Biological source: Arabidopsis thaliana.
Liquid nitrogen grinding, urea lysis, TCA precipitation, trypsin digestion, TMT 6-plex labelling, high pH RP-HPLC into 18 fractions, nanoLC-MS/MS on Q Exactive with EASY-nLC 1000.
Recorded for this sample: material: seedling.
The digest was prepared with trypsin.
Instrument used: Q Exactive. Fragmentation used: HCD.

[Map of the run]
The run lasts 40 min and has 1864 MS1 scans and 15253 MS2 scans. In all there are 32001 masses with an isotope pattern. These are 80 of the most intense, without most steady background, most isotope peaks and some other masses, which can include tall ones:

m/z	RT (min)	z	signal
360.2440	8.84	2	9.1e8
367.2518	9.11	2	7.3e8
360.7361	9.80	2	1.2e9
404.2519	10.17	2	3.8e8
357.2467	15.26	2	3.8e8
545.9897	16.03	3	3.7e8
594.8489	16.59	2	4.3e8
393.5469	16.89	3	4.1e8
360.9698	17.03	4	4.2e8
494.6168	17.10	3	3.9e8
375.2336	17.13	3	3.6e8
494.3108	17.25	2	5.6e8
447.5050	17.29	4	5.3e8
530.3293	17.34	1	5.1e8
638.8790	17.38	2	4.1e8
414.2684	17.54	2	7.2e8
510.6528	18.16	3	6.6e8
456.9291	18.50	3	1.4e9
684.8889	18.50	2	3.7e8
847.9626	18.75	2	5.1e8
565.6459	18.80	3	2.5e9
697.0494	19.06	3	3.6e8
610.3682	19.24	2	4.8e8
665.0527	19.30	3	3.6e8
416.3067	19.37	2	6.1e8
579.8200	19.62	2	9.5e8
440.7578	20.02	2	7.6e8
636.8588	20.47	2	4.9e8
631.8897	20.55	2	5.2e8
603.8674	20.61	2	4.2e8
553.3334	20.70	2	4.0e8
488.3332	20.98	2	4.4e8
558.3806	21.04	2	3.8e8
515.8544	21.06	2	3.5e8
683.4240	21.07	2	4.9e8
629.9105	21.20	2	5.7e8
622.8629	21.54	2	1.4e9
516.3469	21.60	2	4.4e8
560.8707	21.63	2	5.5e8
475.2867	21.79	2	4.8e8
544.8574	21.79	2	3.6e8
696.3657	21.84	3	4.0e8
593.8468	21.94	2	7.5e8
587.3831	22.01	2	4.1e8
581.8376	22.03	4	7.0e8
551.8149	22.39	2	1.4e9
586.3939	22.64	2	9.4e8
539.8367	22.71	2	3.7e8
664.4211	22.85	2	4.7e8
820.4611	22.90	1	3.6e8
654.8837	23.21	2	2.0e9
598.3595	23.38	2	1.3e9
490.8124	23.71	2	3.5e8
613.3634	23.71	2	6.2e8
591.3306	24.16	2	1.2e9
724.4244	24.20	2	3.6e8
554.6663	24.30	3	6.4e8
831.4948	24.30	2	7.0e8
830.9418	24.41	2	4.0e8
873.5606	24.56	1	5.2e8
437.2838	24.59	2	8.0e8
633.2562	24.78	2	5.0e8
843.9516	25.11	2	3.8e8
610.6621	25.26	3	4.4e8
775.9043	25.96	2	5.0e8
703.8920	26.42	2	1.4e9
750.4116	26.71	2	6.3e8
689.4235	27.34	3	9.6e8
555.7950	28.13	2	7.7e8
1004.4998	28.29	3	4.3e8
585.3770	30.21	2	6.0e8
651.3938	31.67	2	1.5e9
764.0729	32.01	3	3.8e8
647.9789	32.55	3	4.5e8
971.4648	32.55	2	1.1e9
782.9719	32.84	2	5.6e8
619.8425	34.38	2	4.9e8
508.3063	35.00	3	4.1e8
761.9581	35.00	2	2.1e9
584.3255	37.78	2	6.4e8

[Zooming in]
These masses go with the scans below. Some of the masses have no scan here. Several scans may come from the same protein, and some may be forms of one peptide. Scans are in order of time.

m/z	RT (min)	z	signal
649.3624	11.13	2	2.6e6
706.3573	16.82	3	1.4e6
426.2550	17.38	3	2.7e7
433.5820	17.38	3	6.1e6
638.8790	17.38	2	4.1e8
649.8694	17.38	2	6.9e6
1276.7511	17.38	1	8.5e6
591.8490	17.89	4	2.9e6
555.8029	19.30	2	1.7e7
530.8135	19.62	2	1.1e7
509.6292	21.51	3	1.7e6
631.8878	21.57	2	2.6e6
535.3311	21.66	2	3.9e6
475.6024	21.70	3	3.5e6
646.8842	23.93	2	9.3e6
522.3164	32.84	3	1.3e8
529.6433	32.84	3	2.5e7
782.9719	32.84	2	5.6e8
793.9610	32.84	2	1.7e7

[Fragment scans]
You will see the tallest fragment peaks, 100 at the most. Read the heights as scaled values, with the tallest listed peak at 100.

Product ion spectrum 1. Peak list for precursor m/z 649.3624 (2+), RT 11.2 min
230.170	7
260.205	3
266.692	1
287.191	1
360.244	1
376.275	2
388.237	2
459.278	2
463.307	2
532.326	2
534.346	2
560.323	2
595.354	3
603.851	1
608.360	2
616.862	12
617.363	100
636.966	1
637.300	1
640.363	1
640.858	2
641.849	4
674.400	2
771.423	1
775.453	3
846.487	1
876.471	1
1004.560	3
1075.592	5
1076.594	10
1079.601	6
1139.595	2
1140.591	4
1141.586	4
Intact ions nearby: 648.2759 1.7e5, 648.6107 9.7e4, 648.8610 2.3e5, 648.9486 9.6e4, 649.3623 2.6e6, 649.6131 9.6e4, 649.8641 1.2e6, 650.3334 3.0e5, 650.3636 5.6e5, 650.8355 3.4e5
Marked peaks:
m/z 376.275: y(1)+
m/z 463.307: y(2)+
m/z 534.346: y(3)+
m/z 287.191: b(1)+
m/z 388.237: b(2)+
m/z 459.278: b(3)+
m/z 560.323: b(4)+
m/z 674.400: y(5)-CH4SO+
m/z 775.453: y(6)-CH4SO+
m/z 846.487: y(7)-CH4SO+
m/z 771.423: b(7)-CH4SO+
m/z 360.244: a(2)+
m/z 532.326: a(4)+
m/z 617.363: prec-CH4SO++
m/z 640.363: prec-H2O++
m/z 640.858: prec-NH3++
m/z 230.170: tag ion
Putative IDs:
#1 [TMT6plex]-GTATGM[Oxidation]ASK[TMT6plex] (prob. 90%)

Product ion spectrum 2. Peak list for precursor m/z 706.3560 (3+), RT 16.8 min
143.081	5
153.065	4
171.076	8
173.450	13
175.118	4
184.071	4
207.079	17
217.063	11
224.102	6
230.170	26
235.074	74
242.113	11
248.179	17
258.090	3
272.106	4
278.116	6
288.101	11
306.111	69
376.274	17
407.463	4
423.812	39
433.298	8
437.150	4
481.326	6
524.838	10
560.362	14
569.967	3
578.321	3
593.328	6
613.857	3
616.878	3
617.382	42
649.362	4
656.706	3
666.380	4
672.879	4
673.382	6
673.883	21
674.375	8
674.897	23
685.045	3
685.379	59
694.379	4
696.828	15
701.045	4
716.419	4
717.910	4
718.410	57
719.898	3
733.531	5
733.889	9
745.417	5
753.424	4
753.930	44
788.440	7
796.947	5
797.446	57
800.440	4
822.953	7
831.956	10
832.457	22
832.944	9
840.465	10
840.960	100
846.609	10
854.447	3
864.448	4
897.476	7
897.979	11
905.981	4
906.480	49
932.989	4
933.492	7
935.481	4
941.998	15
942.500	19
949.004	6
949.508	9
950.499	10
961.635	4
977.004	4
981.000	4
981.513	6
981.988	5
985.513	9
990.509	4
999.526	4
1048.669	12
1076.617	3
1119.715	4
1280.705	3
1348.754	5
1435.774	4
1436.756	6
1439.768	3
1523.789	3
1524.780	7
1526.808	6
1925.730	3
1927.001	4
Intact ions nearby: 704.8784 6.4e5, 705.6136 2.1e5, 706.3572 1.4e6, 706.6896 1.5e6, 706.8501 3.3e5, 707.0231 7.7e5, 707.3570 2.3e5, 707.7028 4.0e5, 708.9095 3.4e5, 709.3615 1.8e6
Marked peaks:
m/z 376.274: y(1)+
m/z 733.531: y(2)+
m/z 846.609: y(3)+
m/z 423.812: y(3)++
m/z 961.635: y(4)+
m/z 481.326: y(4)++
m/z 1048.669: y(5)+
m/z 524.838: y(5)++
m/z 1119.715: y(6)+
m/z 560.362: y(6)++
m/z 617.382: y(7)++
m/z 674.897: y(8)++
m/z 718.410: y(9)++
m/z 753.930: y(10)++
m/z 797.446: y(11)++
m/z 840.960: y(12)++
m/z 906.480: y(13)++
m/z 941.998: y(14)++
m/z 985.513: y(15)++
m/z 235.074: b(2)+
m/z 306.111: b(3)+
m/z 437.150: b(4)+
m/z 666.380: y(8)-NH3++
m/z 745.417: y(10)-NH3++
m/z 788.440: y(11)-H2O++
m/z 831.956: y(12)-H2O++
m/z 832.457: y(12)-NH3++
m/z 897.476: y(13)-H2O++
m/z 932.989: y(14)-H2O++
m/z 933.492: y(14)-NH3++
m/z 977.004: y(15)-NH3++
m/z 171.076: b(2)-CH4SO+
m/z 217.063: b(2)-H2O+
m/z 242.113: b(3)-CH4SO+
m/z 288.101: b(3)-H2O+
m/z 207.079: a(2)+
m/z 278.116: a(3)+
m/z 230.170: tag ion
m/z 897.979: y(13)-H2O++ isotope
m/z 942.500: y(14)++ isotope
Putative IDs:
#1 M[Oxidation]SAMSSASDNASDLK[TMT6plex]K[TMT6plex] (prob. 99%)

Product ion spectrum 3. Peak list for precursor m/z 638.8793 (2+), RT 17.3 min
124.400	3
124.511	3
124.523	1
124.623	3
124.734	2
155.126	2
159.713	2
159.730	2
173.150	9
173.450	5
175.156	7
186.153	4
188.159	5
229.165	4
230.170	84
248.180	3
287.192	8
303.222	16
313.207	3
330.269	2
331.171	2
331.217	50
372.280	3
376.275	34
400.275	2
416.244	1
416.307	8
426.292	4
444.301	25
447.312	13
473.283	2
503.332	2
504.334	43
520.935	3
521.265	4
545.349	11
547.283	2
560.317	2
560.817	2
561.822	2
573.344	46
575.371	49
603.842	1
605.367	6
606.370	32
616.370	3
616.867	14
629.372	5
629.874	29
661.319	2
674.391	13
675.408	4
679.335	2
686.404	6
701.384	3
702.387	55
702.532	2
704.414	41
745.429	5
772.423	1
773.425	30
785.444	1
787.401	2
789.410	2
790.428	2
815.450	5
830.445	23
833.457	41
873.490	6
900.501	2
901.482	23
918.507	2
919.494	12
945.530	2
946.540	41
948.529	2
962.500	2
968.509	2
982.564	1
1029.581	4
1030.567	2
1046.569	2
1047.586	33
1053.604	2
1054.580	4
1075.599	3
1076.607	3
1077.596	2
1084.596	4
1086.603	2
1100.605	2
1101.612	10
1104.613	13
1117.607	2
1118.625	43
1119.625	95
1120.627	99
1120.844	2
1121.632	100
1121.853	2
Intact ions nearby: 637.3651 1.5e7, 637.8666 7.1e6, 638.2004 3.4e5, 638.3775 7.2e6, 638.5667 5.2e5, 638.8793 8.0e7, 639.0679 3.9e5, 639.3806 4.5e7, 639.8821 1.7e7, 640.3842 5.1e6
Marked peaks:
m/z 376.275: y(1)+
m/z 447.312: y(2)+
m/z 504.334: y(3)+
m/z 575.371: y(4)+
m/z 704.414: y(5)+
m/z 833.457: y(6)+
m/z 946.540: y(7)+
m/z 331.217: b(1)+
m/z 444.301: b(2)+
m/z 573.344: b(3)+
m/z 702.387: b(4)+
m/z 773.425: b(5)+
m/z 830.445: b(6)+
m/z 901.482: b(7)+
m/z 686.404: y(5)-H2O+
m/z 815.450: y(6)-H2O+
m/z 426.292: b(2)-H2O+
m/z 303.222: a(1)+
m/z 416.307: a(2)+
m/z 545.349: a(3)+
m/z 674.391: a(4)+
m/z 745.429: a(5)+
m/z 873.490: a(7)+
m/z 629.874: prec-H2O++
m/z 230.170: tag ion
Putative IDs:
#1 [TMT6plex]-TLEEAGAK[TMT6plex] (prob. 99%)

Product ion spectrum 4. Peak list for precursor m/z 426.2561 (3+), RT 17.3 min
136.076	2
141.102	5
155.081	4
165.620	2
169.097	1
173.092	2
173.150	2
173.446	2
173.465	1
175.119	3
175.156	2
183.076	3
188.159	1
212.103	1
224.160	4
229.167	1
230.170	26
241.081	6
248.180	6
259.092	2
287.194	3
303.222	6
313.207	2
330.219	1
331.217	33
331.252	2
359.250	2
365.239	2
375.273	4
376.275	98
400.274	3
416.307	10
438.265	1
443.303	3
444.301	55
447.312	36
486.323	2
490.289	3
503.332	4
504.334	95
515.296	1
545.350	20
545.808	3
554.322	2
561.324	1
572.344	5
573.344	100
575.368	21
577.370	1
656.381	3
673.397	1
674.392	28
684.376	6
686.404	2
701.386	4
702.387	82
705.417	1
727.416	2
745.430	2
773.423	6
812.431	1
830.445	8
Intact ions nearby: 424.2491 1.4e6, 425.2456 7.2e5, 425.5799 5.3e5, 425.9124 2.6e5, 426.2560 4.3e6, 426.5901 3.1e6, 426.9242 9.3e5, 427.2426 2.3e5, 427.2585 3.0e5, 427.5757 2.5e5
Same neutral mass as scan 3, in a different charge state and at about the same time. The peaks in common include scan 3's b(3)+, b(4)+, b(5)+, b(6)+, y(1)+, y(2)+, y(3)+ and y(4)+.
Marked peaks:
m/z 376.275: y(1)+
m/z 447.312: y(2)+
m/z 224.160: y(2)++
m/z 504.334: y(3)+
m/z 575.368: y(4)+
m/z 331.217: b(1)+
m/z 444.301: b(2)+
m/z 573.344: b(3)+
m/z 702.387: b(4)+
m/z 773.423: b(5)+
m/z 830.445: b(6)+
m/z 359.250: y(1)-NH3+
m/z 486.323: y(3)-H2O+
m/z 686.404: y(5)-H2O+
m/z 684.376: b(4)-H2O+
m/z 812.431: b(6)-H2O+
m/z 303.222: a(1)+
m/z 416.307: a(2)+
m/z 545.350: a(3)+
m/z 674.392: a(4)+
m/z 745.430: a(5)+
m/z 241.081: int. EE-H2O
m/z 259.092: int. EE
m/z 230.170: tag ion
Putative IDs:
#1 [TMT6plex]-TLEEAGAK[TMT6plex] (prob. 99%)

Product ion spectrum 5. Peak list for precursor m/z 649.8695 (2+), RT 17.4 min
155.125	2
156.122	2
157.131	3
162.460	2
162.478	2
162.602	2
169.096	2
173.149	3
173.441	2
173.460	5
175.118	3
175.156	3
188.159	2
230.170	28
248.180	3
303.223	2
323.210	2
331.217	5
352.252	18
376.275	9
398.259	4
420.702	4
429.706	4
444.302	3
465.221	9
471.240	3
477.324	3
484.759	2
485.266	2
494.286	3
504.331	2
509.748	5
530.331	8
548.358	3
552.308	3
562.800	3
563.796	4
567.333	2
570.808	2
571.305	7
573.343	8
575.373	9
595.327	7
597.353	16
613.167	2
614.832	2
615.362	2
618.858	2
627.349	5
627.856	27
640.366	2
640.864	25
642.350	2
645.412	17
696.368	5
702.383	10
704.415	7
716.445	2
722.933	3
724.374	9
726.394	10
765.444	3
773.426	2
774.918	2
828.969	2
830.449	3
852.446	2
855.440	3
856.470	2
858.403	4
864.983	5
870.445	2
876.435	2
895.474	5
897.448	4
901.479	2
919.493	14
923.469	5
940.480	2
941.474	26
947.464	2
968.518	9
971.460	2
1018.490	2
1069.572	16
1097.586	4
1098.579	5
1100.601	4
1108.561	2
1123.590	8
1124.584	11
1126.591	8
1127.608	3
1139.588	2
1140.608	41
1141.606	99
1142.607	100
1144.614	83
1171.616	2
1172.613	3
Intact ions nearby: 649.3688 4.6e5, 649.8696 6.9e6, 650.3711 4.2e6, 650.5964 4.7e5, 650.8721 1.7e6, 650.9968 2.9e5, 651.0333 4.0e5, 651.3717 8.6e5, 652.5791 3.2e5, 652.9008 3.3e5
Marked peaks:
m/z 376.275: y(1)+
m/z 504.331: y(3)+
m/z 575.373: y(4)+
m/z 726.394: y(5)+
m/z 855.440: y(6)+
m/z 968.518: y(7)+
m/z 484.759: y(7)++
m/z 331.217: b(1)+
m/z 444.302: b(2)+
m/z 573.343: b(3)+
m/z 724.374: b(4)+
m/z 923.469: b(7)+
m/z 303.223: a(1)+
m/z 696.368: a(4)+
m/z 640.864: prec-H2O++
m/z 230.170: tag ion
m/z 485.266: y(7)++ isotope
Putative IDs:
#1 [TMT6plex]-TLEEAGAK[TMT6plex] and a sodium ion in place of a proton (+21.982 Da), position not fixed by the fragments (prob. 40%)

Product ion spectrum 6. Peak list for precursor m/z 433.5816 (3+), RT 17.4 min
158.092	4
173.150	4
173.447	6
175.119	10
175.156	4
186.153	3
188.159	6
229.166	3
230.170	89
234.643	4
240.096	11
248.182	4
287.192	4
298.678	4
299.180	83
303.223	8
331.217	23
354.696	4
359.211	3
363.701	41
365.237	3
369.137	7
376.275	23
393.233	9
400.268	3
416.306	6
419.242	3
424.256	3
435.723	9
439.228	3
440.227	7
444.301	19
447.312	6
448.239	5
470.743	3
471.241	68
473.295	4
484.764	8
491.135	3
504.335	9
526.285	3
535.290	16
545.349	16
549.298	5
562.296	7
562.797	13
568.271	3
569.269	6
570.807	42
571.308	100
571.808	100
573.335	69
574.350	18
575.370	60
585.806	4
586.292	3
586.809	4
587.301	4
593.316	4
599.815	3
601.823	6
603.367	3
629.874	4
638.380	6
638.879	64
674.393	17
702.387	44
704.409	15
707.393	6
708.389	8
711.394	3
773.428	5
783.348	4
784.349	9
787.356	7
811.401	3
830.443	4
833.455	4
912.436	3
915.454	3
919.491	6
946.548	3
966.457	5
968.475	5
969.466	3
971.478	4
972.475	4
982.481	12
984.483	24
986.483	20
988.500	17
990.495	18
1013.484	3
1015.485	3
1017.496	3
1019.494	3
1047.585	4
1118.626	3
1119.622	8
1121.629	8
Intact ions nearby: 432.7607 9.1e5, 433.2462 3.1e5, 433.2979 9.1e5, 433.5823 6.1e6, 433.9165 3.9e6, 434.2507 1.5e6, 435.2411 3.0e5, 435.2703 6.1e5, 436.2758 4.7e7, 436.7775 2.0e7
Compared with scan 4, this peptide measures about 21.98 Da heavier. Recurring here: that scan's b(1)+, b(2)+, y(1)+, y(2)+, y(3)+ and y(4)+.
Marked peaks:
m/z 376.275: y(1)+
m/z 447.312: y(2)+
m/z 504.335: y(3)+
m/z 575.370: y(4)+
m/z 363.701: y(5)++
m/z 484.764: y(7)++
m/z 331.217: b(1)+
m/z 444.301: b(2)+
m/z 708.389: y(5)-H2O+
m/z 354.696: y(5)-H2O++
m/z 303.223: a(1)+
m/z 416.306: a(2)+
m/z 545.349: a(3)+
m/z 230.170: tag ion
Putative IDs:
#1 [TMT6plex]-TLEEAGAK[TMT6plex] + a sodium ion in place of a proton (+21.982 Da) (site open) (prob. 90%)

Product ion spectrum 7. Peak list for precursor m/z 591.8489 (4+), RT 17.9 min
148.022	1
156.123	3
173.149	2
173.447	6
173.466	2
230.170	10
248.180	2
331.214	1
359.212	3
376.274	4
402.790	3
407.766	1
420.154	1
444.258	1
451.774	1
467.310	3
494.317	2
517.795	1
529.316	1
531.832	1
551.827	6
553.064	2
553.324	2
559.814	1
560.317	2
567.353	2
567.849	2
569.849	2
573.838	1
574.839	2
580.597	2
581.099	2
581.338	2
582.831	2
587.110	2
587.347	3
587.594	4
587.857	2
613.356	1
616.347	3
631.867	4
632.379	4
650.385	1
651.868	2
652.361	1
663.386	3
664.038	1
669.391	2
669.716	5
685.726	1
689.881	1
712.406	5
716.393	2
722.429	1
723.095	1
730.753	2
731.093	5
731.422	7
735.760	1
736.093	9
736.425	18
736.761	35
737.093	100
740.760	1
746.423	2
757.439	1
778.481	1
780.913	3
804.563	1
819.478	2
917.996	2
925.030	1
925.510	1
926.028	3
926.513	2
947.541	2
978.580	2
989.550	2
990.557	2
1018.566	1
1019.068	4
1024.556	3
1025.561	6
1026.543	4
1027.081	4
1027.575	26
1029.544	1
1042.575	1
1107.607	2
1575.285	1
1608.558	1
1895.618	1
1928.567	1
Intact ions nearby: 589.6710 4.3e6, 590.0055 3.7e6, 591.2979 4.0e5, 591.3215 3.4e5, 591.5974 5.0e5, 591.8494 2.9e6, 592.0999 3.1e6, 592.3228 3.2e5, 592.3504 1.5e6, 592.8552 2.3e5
Marked peaks:
m/z 376.274: y(1)+
m/z 804.563: y(3)+
m/z 402.790: y(3)++
m/z 467.310: y(4)++
m/z 531.832: y(5)++
m/z 567.353: y(6)++
m/z 631.867: y(7)++
m/z 650.385: y(11)+++
m/z 669.391: y(12)+++
m/z 359.212: b(1)+
m/z 529.316: b(3)+
m/z 494.317: b(5)++
m/z 551.827: b(6)++
m/z 616.347: b(7)++
m/z 651.868: b(8)++
m/z 716.393: b(9)++
m/z 780.913: b(10)++
m/z 331.214: a(1)+
m/z 587.347: prec-H2O++++
m/z 587.594: prec-NH3++++
m/z 230.170: tag ion
m/z 567.849: y(6)++ isotope
Putative IDs:
#1 [TMT6plex]-EGITK[TMT6plex]DEAEEAK[TMT6plex]K[TMT6plex] (prob. 90%)

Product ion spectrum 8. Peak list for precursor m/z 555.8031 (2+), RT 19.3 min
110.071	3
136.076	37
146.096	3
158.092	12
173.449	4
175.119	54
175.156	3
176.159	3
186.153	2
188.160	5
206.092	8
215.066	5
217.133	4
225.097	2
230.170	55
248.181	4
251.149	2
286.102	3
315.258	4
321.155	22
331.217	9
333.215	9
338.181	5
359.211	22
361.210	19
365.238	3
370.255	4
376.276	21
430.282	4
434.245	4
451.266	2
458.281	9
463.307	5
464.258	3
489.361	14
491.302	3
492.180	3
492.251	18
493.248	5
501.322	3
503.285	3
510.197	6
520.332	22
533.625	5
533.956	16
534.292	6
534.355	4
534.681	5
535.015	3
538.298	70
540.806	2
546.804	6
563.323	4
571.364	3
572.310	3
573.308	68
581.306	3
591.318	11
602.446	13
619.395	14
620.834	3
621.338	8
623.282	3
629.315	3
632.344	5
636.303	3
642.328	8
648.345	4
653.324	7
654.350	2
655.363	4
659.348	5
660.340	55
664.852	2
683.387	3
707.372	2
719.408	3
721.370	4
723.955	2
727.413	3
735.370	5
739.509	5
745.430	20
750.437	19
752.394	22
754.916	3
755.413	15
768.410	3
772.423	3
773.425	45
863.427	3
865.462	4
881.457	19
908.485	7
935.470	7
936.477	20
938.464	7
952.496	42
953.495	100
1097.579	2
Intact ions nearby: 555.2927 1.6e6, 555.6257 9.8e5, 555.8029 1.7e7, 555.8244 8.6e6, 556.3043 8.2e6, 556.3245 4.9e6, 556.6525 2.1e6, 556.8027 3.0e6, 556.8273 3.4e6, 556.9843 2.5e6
Marked peaks:
m/z 175.119: y(1)+
m/z 338.181: y(2)+
m/z 451.266: y(3)+
m/z 538.298: y(4)+
m/z 653.324: y(5)+
m/z 752.394: y(6)+
m/z 359.211: b(1)+
m/z 458.281: b(2)+
m/z 573.308: b(3)+
m/z 660.340: b(4)+
m/z 773.425: b(5)+
m/z 158.092: y(1)-NH3+
m/z 321.155: y(2)-NH3+
m/z 636.303: y(5)-NH3+
m/z 735.370: y(6)-NH3+
m/z 642.328: b(4)-H2O+
m/z 755.413: b(5)-H2O+
m/z 331.217: a(1)+
m/z 430.282: a(2)+
m/z 632.344: a(4)+
m/z 745.430: a(5)+
m/z 136.076: Y immonium
m/z 230.170: tag ion
Putative IDs:
#1 [TMT6plex]-EVDSLYR (prob. 99%)

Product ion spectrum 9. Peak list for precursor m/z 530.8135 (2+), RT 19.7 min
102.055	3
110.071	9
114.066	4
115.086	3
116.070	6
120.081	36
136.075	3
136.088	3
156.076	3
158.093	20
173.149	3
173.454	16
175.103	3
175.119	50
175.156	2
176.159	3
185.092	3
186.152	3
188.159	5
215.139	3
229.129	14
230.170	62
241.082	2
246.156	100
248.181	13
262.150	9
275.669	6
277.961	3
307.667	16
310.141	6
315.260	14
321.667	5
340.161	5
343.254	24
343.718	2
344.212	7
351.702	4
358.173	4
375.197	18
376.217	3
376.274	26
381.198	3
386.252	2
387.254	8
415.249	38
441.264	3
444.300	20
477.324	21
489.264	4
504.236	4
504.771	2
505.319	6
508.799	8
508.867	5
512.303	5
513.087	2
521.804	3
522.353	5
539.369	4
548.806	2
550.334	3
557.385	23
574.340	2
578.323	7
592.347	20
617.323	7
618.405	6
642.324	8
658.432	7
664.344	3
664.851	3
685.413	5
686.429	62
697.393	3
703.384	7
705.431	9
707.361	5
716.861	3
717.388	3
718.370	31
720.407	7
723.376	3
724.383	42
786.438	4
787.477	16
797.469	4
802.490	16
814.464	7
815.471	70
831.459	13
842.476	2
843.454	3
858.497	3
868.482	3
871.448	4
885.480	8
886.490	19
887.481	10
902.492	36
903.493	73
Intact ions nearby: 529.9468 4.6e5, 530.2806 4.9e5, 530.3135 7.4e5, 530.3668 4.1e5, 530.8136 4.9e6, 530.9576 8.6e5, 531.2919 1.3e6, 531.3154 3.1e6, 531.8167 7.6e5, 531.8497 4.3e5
Marked peaks:
m/z 175.119: y(1)+
m/z 246.156: y(2)+
m/z 375.197: y(3)+
m/z 504.236: y(4)+
m/z 617.323: y(5)+
m/z 718.370: y(6)+
m/z 343.254: b(1)+
m/z 444.300: b(2)+
m/z 557.385: b(3)+
m/z 686.429: b(4)+
m/z 815.471: b(5)+
m/z 158.093: y(1)-NH3+
m/z 229.129: y(2)-NH3+
m/z 358.173: y(3)-NH3+
m/z 539.369: b(3)-H2O+
m/z 797.469: b(5)-H2O+
m/z 315.260: a(1)+
m/z 658.432: a(4)+
m/z 787.477: a(5)+
m/z 521.804: prec-H2O++
m/z 102.055: E immonium
m/z 230.170: tag ion
Putative IDs:
#1 [TMT6plex]-LTIEEAR (prob. 65%)
#2 [TMT6plex]-LTLEEAR (prob. 35%)
The I/L forms fit the peaks equally well.

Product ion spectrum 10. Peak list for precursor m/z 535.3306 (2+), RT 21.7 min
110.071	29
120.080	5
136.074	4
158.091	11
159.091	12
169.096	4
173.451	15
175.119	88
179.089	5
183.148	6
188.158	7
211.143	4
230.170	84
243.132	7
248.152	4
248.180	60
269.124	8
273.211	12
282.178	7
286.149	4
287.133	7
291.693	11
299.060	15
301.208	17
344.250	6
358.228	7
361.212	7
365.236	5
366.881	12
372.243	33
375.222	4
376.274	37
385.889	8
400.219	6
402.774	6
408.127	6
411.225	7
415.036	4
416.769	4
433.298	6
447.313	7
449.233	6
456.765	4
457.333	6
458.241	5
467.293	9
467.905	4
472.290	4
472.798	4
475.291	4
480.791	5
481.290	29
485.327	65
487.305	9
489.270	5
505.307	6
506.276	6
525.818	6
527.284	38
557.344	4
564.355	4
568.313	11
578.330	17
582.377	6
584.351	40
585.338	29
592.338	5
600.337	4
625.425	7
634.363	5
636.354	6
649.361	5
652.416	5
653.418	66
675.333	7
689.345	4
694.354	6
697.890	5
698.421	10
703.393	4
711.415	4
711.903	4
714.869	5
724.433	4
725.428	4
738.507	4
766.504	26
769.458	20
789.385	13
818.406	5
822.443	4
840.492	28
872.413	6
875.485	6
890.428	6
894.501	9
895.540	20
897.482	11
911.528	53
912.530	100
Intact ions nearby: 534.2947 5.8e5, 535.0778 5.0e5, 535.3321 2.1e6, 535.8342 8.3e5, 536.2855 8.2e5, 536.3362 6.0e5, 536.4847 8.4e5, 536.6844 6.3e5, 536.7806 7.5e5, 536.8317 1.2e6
Marked peaks:
m/z 175.119: y(1)+
m/z 585.338: y(5)+
m/z 698.421: y(6)+
m/z 769.458: y(7)+
m/z 301.208: b(1)+
m/z 372.243: b(2)+
m/z 485.327: b(3)+
m/z 582.377: b(4)+
m/z 653.418: b(5)+
m/z 766.504: b(6)+
m/z 895.540: b(7)+
m/z 158.091: y(1)-NH3+
m/z 286.149: y(2)-H2O+
m/z 287.133: y(2)-NH3+
m/z 400.219: y(3)-NH3+
m/z 568.313: y(5)-NH3+
m/z 273.211: a(1)+
m/z 344.250: a(2)+
m/z 457.333: a(3)+
m/z 625.425: a(5)+
m/z 738.507: a(6)+
m/z 411.225: int. PALE
m/z 230.170: tag ion
Putative IDs:
#1 [TMT6plex]-AALPALER (prob. 99%)

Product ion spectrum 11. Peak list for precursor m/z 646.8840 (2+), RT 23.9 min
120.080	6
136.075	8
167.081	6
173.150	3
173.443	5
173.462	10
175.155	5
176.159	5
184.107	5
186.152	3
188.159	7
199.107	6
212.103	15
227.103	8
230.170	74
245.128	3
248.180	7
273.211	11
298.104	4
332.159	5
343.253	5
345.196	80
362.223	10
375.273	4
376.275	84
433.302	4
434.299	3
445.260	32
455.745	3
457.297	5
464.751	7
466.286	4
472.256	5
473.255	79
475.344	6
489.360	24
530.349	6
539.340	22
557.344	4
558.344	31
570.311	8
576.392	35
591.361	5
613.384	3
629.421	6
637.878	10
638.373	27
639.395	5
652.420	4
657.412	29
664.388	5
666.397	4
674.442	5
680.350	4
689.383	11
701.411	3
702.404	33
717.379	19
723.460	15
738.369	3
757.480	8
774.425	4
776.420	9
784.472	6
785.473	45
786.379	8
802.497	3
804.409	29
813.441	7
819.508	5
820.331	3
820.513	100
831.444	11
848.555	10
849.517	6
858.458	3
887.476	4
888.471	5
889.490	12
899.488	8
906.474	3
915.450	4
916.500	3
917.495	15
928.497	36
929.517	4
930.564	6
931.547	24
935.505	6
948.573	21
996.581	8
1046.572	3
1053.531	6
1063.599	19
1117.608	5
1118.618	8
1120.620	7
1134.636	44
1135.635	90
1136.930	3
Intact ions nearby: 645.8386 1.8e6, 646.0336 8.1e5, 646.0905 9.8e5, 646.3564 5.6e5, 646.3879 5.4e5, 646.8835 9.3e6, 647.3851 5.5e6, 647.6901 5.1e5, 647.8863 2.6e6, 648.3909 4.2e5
Marked peaks:
m/z 376.275: y(1)+
m/z 489.360: y(2)+
m/z 576.392: y(3)+
m/z 723.460: y(4)+
m/z 820.513: y(5)+
m/z 948.573: y(6)+
m/z 345.196: b(1)+
m/z 473.255: b(2)+
m/z 570.311: b(3)+
m/z 717.379: b(4)+
m/z 804.409: b(5)+
m/z 917.495: b(6)+
m/z 802.497: y(5)-H2O+
m/z 930.564: y(6)-H2O+
m/z 931.547: y(6)-NH3+
m/z 899.488: b(6)-H2O+
m/z 445.260: a(2)+
m/z 689.383: a(4)+
m/z 776.420: a(5)+
m/z 637.878: prec-H2O++
m/z 638.373: prec-NH3++
m/z 245.128: int. PF
m/z 332.159: int. PFS
m/z 120.080: F immonium
m/z 230.170: tag ion
Putative IDs:
#1 [TMT6plex]-DQPFSIK[TMT6plex] (prob. 99%)

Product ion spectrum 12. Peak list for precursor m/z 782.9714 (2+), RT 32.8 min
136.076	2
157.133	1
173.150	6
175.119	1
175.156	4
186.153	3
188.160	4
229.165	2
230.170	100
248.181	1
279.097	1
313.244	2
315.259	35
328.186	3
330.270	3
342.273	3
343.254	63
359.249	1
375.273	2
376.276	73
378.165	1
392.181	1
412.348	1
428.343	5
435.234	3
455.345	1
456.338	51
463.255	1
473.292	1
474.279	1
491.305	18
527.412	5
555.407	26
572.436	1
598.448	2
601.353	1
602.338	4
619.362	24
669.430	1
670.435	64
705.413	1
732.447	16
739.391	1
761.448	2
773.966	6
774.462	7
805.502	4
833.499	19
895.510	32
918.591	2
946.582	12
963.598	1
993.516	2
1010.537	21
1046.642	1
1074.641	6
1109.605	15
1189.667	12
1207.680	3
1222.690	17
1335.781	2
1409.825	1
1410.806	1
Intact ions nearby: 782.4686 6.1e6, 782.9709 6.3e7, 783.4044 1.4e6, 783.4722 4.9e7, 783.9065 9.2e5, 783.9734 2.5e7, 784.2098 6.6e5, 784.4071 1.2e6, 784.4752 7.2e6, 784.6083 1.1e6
Marked peaks:
m/z 376.276: y(1)+
m/z 491.305: y(2)+
m/z 619.362: y(3)+
m/z 732.447: y(4)+
m/z 895.510: y(5)+
m/z 1010.537: y(6)+
m/z 1109.605: y(7)+
m/z 1222.690: y(8)+
m/z 343.254: b(1)+
m/z 456.338: b(2)+
m/z 555.407: b(3)+
m/z 670.435: b(4)+
m/z 833.499: b(5)+
m/z 946.582: b(6)+
m/z 1074.641: b(7)+
m/z 1189.667: b(8)+
m/z 359.249: y(1)-NH3+
m/z 473.292: y(2)-H2O+
m/z 474.279: y(2)-NH3+
m/z 601.353: y(3)-H2O+
m/z 602.338: y(3)-NH3+
m/z 993.516: y(6)-NH3+
m/z 315.259: a(1)+
m/z 428.343: a(2)+
m/z 527.412: a(3)+
m/z 805.502: a(5)+
m/z 918.591: a(6)+
m/z 1046.642: a(7)+
m/z 773.966: prec-H2O++
m/z 774.462: prec-NH3++
m/z 279.097: int. DY
m/z 328.186: int. LVD
m/z 378.165: int. VDY
m/z 392.181: int. DYL
m/z 136.076: Y immonium
m/z 230.170: tag ion
Putative IDs:
#1 [TMT6plex]-ILVDYLQDK[TMT6plex] (prob. 99%)

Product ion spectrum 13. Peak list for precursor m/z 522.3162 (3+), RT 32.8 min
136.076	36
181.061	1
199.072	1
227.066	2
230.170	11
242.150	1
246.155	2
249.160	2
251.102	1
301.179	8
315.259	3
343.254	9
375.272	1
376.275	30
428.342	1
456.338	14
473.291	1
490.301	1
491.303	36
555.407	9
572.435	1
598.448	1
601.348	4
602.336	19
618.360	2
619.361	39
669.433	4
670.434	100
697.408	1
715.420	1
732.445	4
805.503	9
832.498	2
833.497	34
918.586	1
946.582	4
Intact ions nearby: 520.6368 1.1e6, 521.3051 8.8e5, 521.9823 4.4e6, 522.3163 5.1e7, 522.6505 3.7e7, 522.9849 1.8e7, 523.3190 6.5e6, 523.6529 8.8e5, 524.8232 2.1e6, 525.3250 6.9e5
The same neutral mass as scan 12, at another charge and at about the same time. The peaks in common include scan 12's b(3)+, b(4)+, b(5)+, b(6)+, y(1)+, y(2)+, y(3)+ and y(4)+.
Marked peaks:
m/z 376.275: y(1)+
m/z 491.303: y(2)+
m/z 246.155: y(2)++
m/z 619.361: y(3)+
m/z 732.445: y(4)+
m/z 343.254: b(1)+
m/z 456.338: b(2)+
m/z 555.407: b(3)+
m/z 670.434: b(4)+
m/z 833.497: b(5)+
m/z 946.582: b(6)+
m/z 473.291: y(2)-H2O+
m/z 601.348: y(3)-H2O+
m/z 602.336: y(3)-NH3+
m/z 301.179: y(3)-H2O++
m/z 715.420: y(4)-NH3+
m/z 315.259: a(1)+
m/z 428.342: a(2)+
m/z 805.503: a(5)+
m/z 918.586: a(6)+
m/z 242.150: int. LQ
m/z 136.076: Y immonium
m/z 230.170: tag ion
Putative IDs:
#1 [TMT6plex]-ILVDYLQDK[TMT6plex] (prob. 99%)

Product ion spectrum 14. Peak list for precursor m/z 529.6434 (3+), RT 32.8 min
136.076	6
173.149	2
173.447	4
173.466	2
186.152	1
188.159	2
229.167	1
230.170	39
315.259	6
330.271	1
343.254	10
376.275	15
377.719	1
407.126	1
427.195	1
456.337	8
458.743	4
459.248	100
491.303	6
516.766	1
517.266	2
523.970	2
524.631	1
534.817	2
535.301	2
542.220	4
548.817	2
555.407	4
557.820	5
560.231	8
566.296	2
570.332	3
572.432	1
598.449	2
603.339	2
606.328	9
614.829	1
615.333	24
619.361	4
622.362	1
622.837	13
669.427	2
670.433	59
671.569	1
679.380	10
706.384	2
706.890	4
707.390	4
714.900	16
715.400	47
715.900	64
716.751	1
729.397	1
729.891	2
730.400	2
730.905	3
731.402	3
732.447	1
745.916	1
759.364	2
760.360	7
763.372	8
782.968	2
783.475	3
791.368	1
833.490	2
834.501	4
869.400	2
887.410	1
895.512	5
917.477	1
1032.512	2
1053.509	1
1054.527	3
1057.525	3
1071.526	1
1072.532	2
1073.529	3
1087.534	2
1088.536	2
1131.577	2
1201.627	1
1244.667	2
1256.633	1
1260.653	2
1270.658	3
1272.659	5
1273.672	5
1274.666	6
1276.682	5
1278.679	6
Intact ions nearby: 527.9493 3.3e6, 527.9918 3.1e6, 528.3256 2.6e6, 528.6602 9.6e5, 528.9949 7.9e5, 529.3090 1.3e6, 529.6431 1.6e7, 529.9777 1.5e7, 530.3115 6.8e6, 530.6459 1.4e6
Marked peaks: no assignments
Putative IDs: no reliable match

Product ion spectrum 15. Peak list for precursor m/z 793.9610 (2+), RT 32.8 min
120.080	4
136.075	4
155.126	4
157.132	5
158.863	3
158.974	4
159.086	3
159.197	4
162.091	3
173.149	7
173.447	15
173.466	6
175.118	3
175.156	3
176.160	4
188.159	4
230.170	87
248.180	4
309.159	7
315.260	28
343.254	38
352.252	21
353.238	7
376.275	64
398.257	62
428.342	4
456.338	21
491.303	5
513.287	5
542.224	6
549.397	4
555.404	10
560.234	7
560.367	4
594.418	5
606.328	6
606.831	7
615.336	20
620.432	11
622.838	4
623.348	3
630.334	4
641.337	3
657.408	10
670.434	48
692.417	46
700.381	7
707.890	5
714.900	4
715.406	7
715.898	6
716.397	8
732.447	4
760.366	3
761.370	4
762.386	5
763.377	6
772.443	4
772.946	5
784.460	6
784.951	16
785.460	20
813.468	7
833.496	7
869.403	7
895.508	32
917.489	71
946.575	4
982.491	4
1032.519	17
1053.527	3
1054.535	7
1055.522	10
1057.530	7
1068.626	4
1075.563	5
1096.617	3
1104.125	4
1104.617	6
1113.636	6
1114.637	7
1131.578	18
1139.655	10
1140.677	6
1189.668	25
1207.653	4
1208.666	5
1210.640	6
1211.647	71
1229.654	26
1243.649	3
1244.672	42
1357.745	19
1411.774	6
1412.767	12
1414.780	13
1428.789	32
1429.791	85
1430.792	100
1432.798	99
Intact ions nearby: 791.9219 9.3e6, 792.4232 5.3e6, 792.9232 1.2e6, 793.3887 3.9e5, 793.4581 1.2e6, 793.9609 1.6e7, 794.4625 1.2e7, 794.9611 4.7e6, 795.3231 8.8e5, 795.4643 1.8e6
Against scan 12, this peptide measures about 21.98 Da heavier. Recurring here: scan 12's b(1)+, b(2)+, b(3)+, b(4)+, b(5)+, b(6)+ and y(1)+. Moved by the same mass: that scan's b(8)+ to 1211.647, y(2)+ to 513.287, y(3)+ to 641.337, y(5)+ to 917.489, y(6)+ to 1032.519.
Marked peaks:
m/z 376.275: y(1)+
m/z 513.287: y(2)+
m/z 641.337: y(3)+
m/z 917.489: y(5)+
m/z 1032.519: y(6)+
m/z 1131.578: y(7)+
m/z 1244.672: y(8)+
m/z 622.838: y(8)++
m/z 343.254: b(1)+
m/z 456.338: b(2)+
m/z 555.404: b(3)+
m/z 670.434: b(4)+
m/z 833.496: b(5)+
m/z 946.575: b(6)+
m/z 1211.647: b(8)+
m/z 315.260: a(1)+
m/z 428.342: a(2)+
m/z 784.951: prec-H2O++
m/z 542.224: int. YLQD[Cation:Na]
m/z 136.075: Y immonium
m/z 230.170: tag ion
Putative IDs:
#1 [TMT6plex]-ILVDYLQDK[TMT6plex] plus a sodium ion in place of a proton (+21.982 Da), site not determined (prob. 90%)

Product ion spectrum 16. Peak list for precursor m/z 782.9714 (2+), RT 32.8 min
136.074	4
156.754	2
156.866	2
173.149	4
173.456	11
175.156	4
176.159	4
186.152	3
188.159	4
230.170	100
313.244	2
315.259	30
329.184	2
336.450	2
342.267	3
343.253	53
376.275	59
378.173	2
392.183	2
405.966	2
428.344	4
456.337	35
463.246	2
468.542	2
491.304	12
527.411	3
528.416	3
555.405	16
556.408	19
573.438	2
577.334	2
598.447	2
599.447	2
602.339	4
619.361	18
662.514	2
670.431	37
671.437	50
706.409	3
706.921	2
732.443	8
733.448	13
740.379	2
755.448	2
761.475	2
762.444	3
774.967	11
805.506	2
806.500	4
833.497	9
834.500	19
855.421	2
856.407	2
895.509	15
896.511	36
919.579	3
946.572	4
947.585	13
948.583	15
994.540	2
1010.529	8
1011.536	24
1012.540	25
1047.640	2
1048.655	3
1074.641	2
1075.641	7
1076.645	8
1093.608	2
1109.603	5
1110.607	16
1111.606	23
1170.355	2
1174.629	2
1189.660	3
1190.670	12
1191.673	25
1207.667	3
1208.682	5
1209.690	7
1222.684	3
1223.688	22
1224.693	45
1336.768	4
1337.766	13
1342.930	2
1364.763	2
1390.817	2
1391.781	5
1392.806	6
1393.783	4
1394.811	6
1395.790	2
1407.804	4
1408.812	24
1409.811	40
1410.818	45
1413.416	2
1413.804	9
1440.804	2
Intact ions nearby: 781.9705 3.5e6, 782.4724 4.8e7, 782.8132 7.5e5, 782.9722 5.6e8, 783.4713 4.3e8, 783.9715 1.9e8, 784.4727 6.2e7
The same precursor as scan 12 and at about the same time. The peaks in common include scan 12's y(1)+, y(2)+, y(3)+, y(4)+, y(5)+, y(6)+, y(7)+ and y(8)+.
Marked peaks:
m/z 376.275: y(1)+
m/z 491.304: y(2)+
m/z 619.361: y(3)+
m/z 732.443: y(4)+
m/z 895.509: y(5)+
m/z 1010.529: y(6)+
m/z 1109.603: y(7)+
m/z 1222.684: y(8)+
m/z 343.253: b(1)+
m/z 456.337: b(2)+
m/z 555.405: b(3)+
m/z 670.431: b(4)+
m/z 833.497: b(5)+
m/z 946.572: b(6)+
m/z 1074.641: b(7)+
m/z 1189.660: b(8)+
m/z 602.339: y(3)-NH3+
m/z 315.259: a(1)+
m/z 428.344: a(2)+
m/z 527.411: a(3)+
m/z 392.183: int. DYL
m/z 136.074: Y immonium
m/z 230.170: tag ion
Putative IDs:
#1 [TMT6plex]-ILVDYLQDK[TMT6plex] (prob. 99%)

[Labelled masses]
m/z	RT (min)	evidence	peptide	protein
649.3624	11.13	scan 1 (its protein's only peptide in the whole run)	[TMT6plex]-GTATGM[Oxidation]ASK[TMT6plex]	SBT1.4 (rests on one peptide)
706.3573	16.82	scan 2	M[Oxidation]SAMSSASDNASDLK[TMT6plex]K[TMT6plex]	ATPC1
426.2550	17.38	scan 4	[TMT6plex]-TLEEAGAK[TMT6plex]	RPL12A (or a close relative)
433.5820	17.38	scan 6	[TMT6plex]-TLEEAGAK[TMT6plex] and a sodium ion in place of a proton (+21.982 Da), position not fixed by the fragments	RPL12A (or a close relative)
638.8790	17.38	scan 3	[TMT6plex]-TLEEAGAK[TMT6plex]	RPL12A (or a close relative)
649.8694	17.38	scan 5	[TMT6plex]-TLEEAGAK[TMT6plex] and a sodium ion in place of a proton (+21.982 Da), position not fixed by the fragments (only a guess)	RPL12A (or a close relative), if the peptide is right
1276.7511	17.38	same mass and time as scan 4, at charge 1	[TMT6plex]-TLEEAGAK[TMT6plex]	RPL12A (or a close relative)
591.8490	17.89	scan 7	[TMT6plex]-EGITK[TMT6plex]DEAEEAK[TMT6plex]K[TMT6plex]	RPL12A (or a close relative)
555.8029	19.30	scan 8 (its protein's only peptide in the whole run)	[TMT6plex]-EVDSLYR	HMGS (rests on one peptide)
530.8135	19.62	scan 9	[TMT6plex]-LTIEEAR (I or L uncertain)	RPL12A (or a close relative)
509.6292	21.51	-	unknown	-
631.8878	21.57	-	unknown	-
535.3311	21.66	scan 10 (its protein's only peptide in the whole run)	[TMT6plex]-AALPALER	IMPA6 (rests on one peptide)
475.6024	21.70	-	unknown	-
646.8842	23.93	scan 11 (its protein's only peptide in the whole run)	[TMT6plex]-DQPFSIK[TMT6plex]	CYP83B1 (rests on one peptide)
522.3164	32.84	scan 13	[TMT6plex]-ILVDYLQDK[TMT6plex]	RPL12A (or a close relative)
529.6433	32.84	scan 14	unknown	-
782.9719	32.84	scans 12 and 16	[TMT6plex]-ILVDYLQDK[TMT6plex]	RPL12A (or a close relative)
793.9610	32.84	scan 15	[TMT6plex]-ILVDYLQDK[TMT6plex] plus a sodium ion in place of a proton (+21.982 Da), site not determined	RPL12A (or a close relative)

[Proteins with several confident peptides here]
- Scans 3, 4, 6, 7, 9, 12, 13, 15 and 16: 4 peptides of Large ribosomal subunit protein bL12cz (RPL12A, P36210). These scans cover residues 76-91 and 167-187 of its 191 residues. Each could also come from a close relative. Scan 5 may belong here too.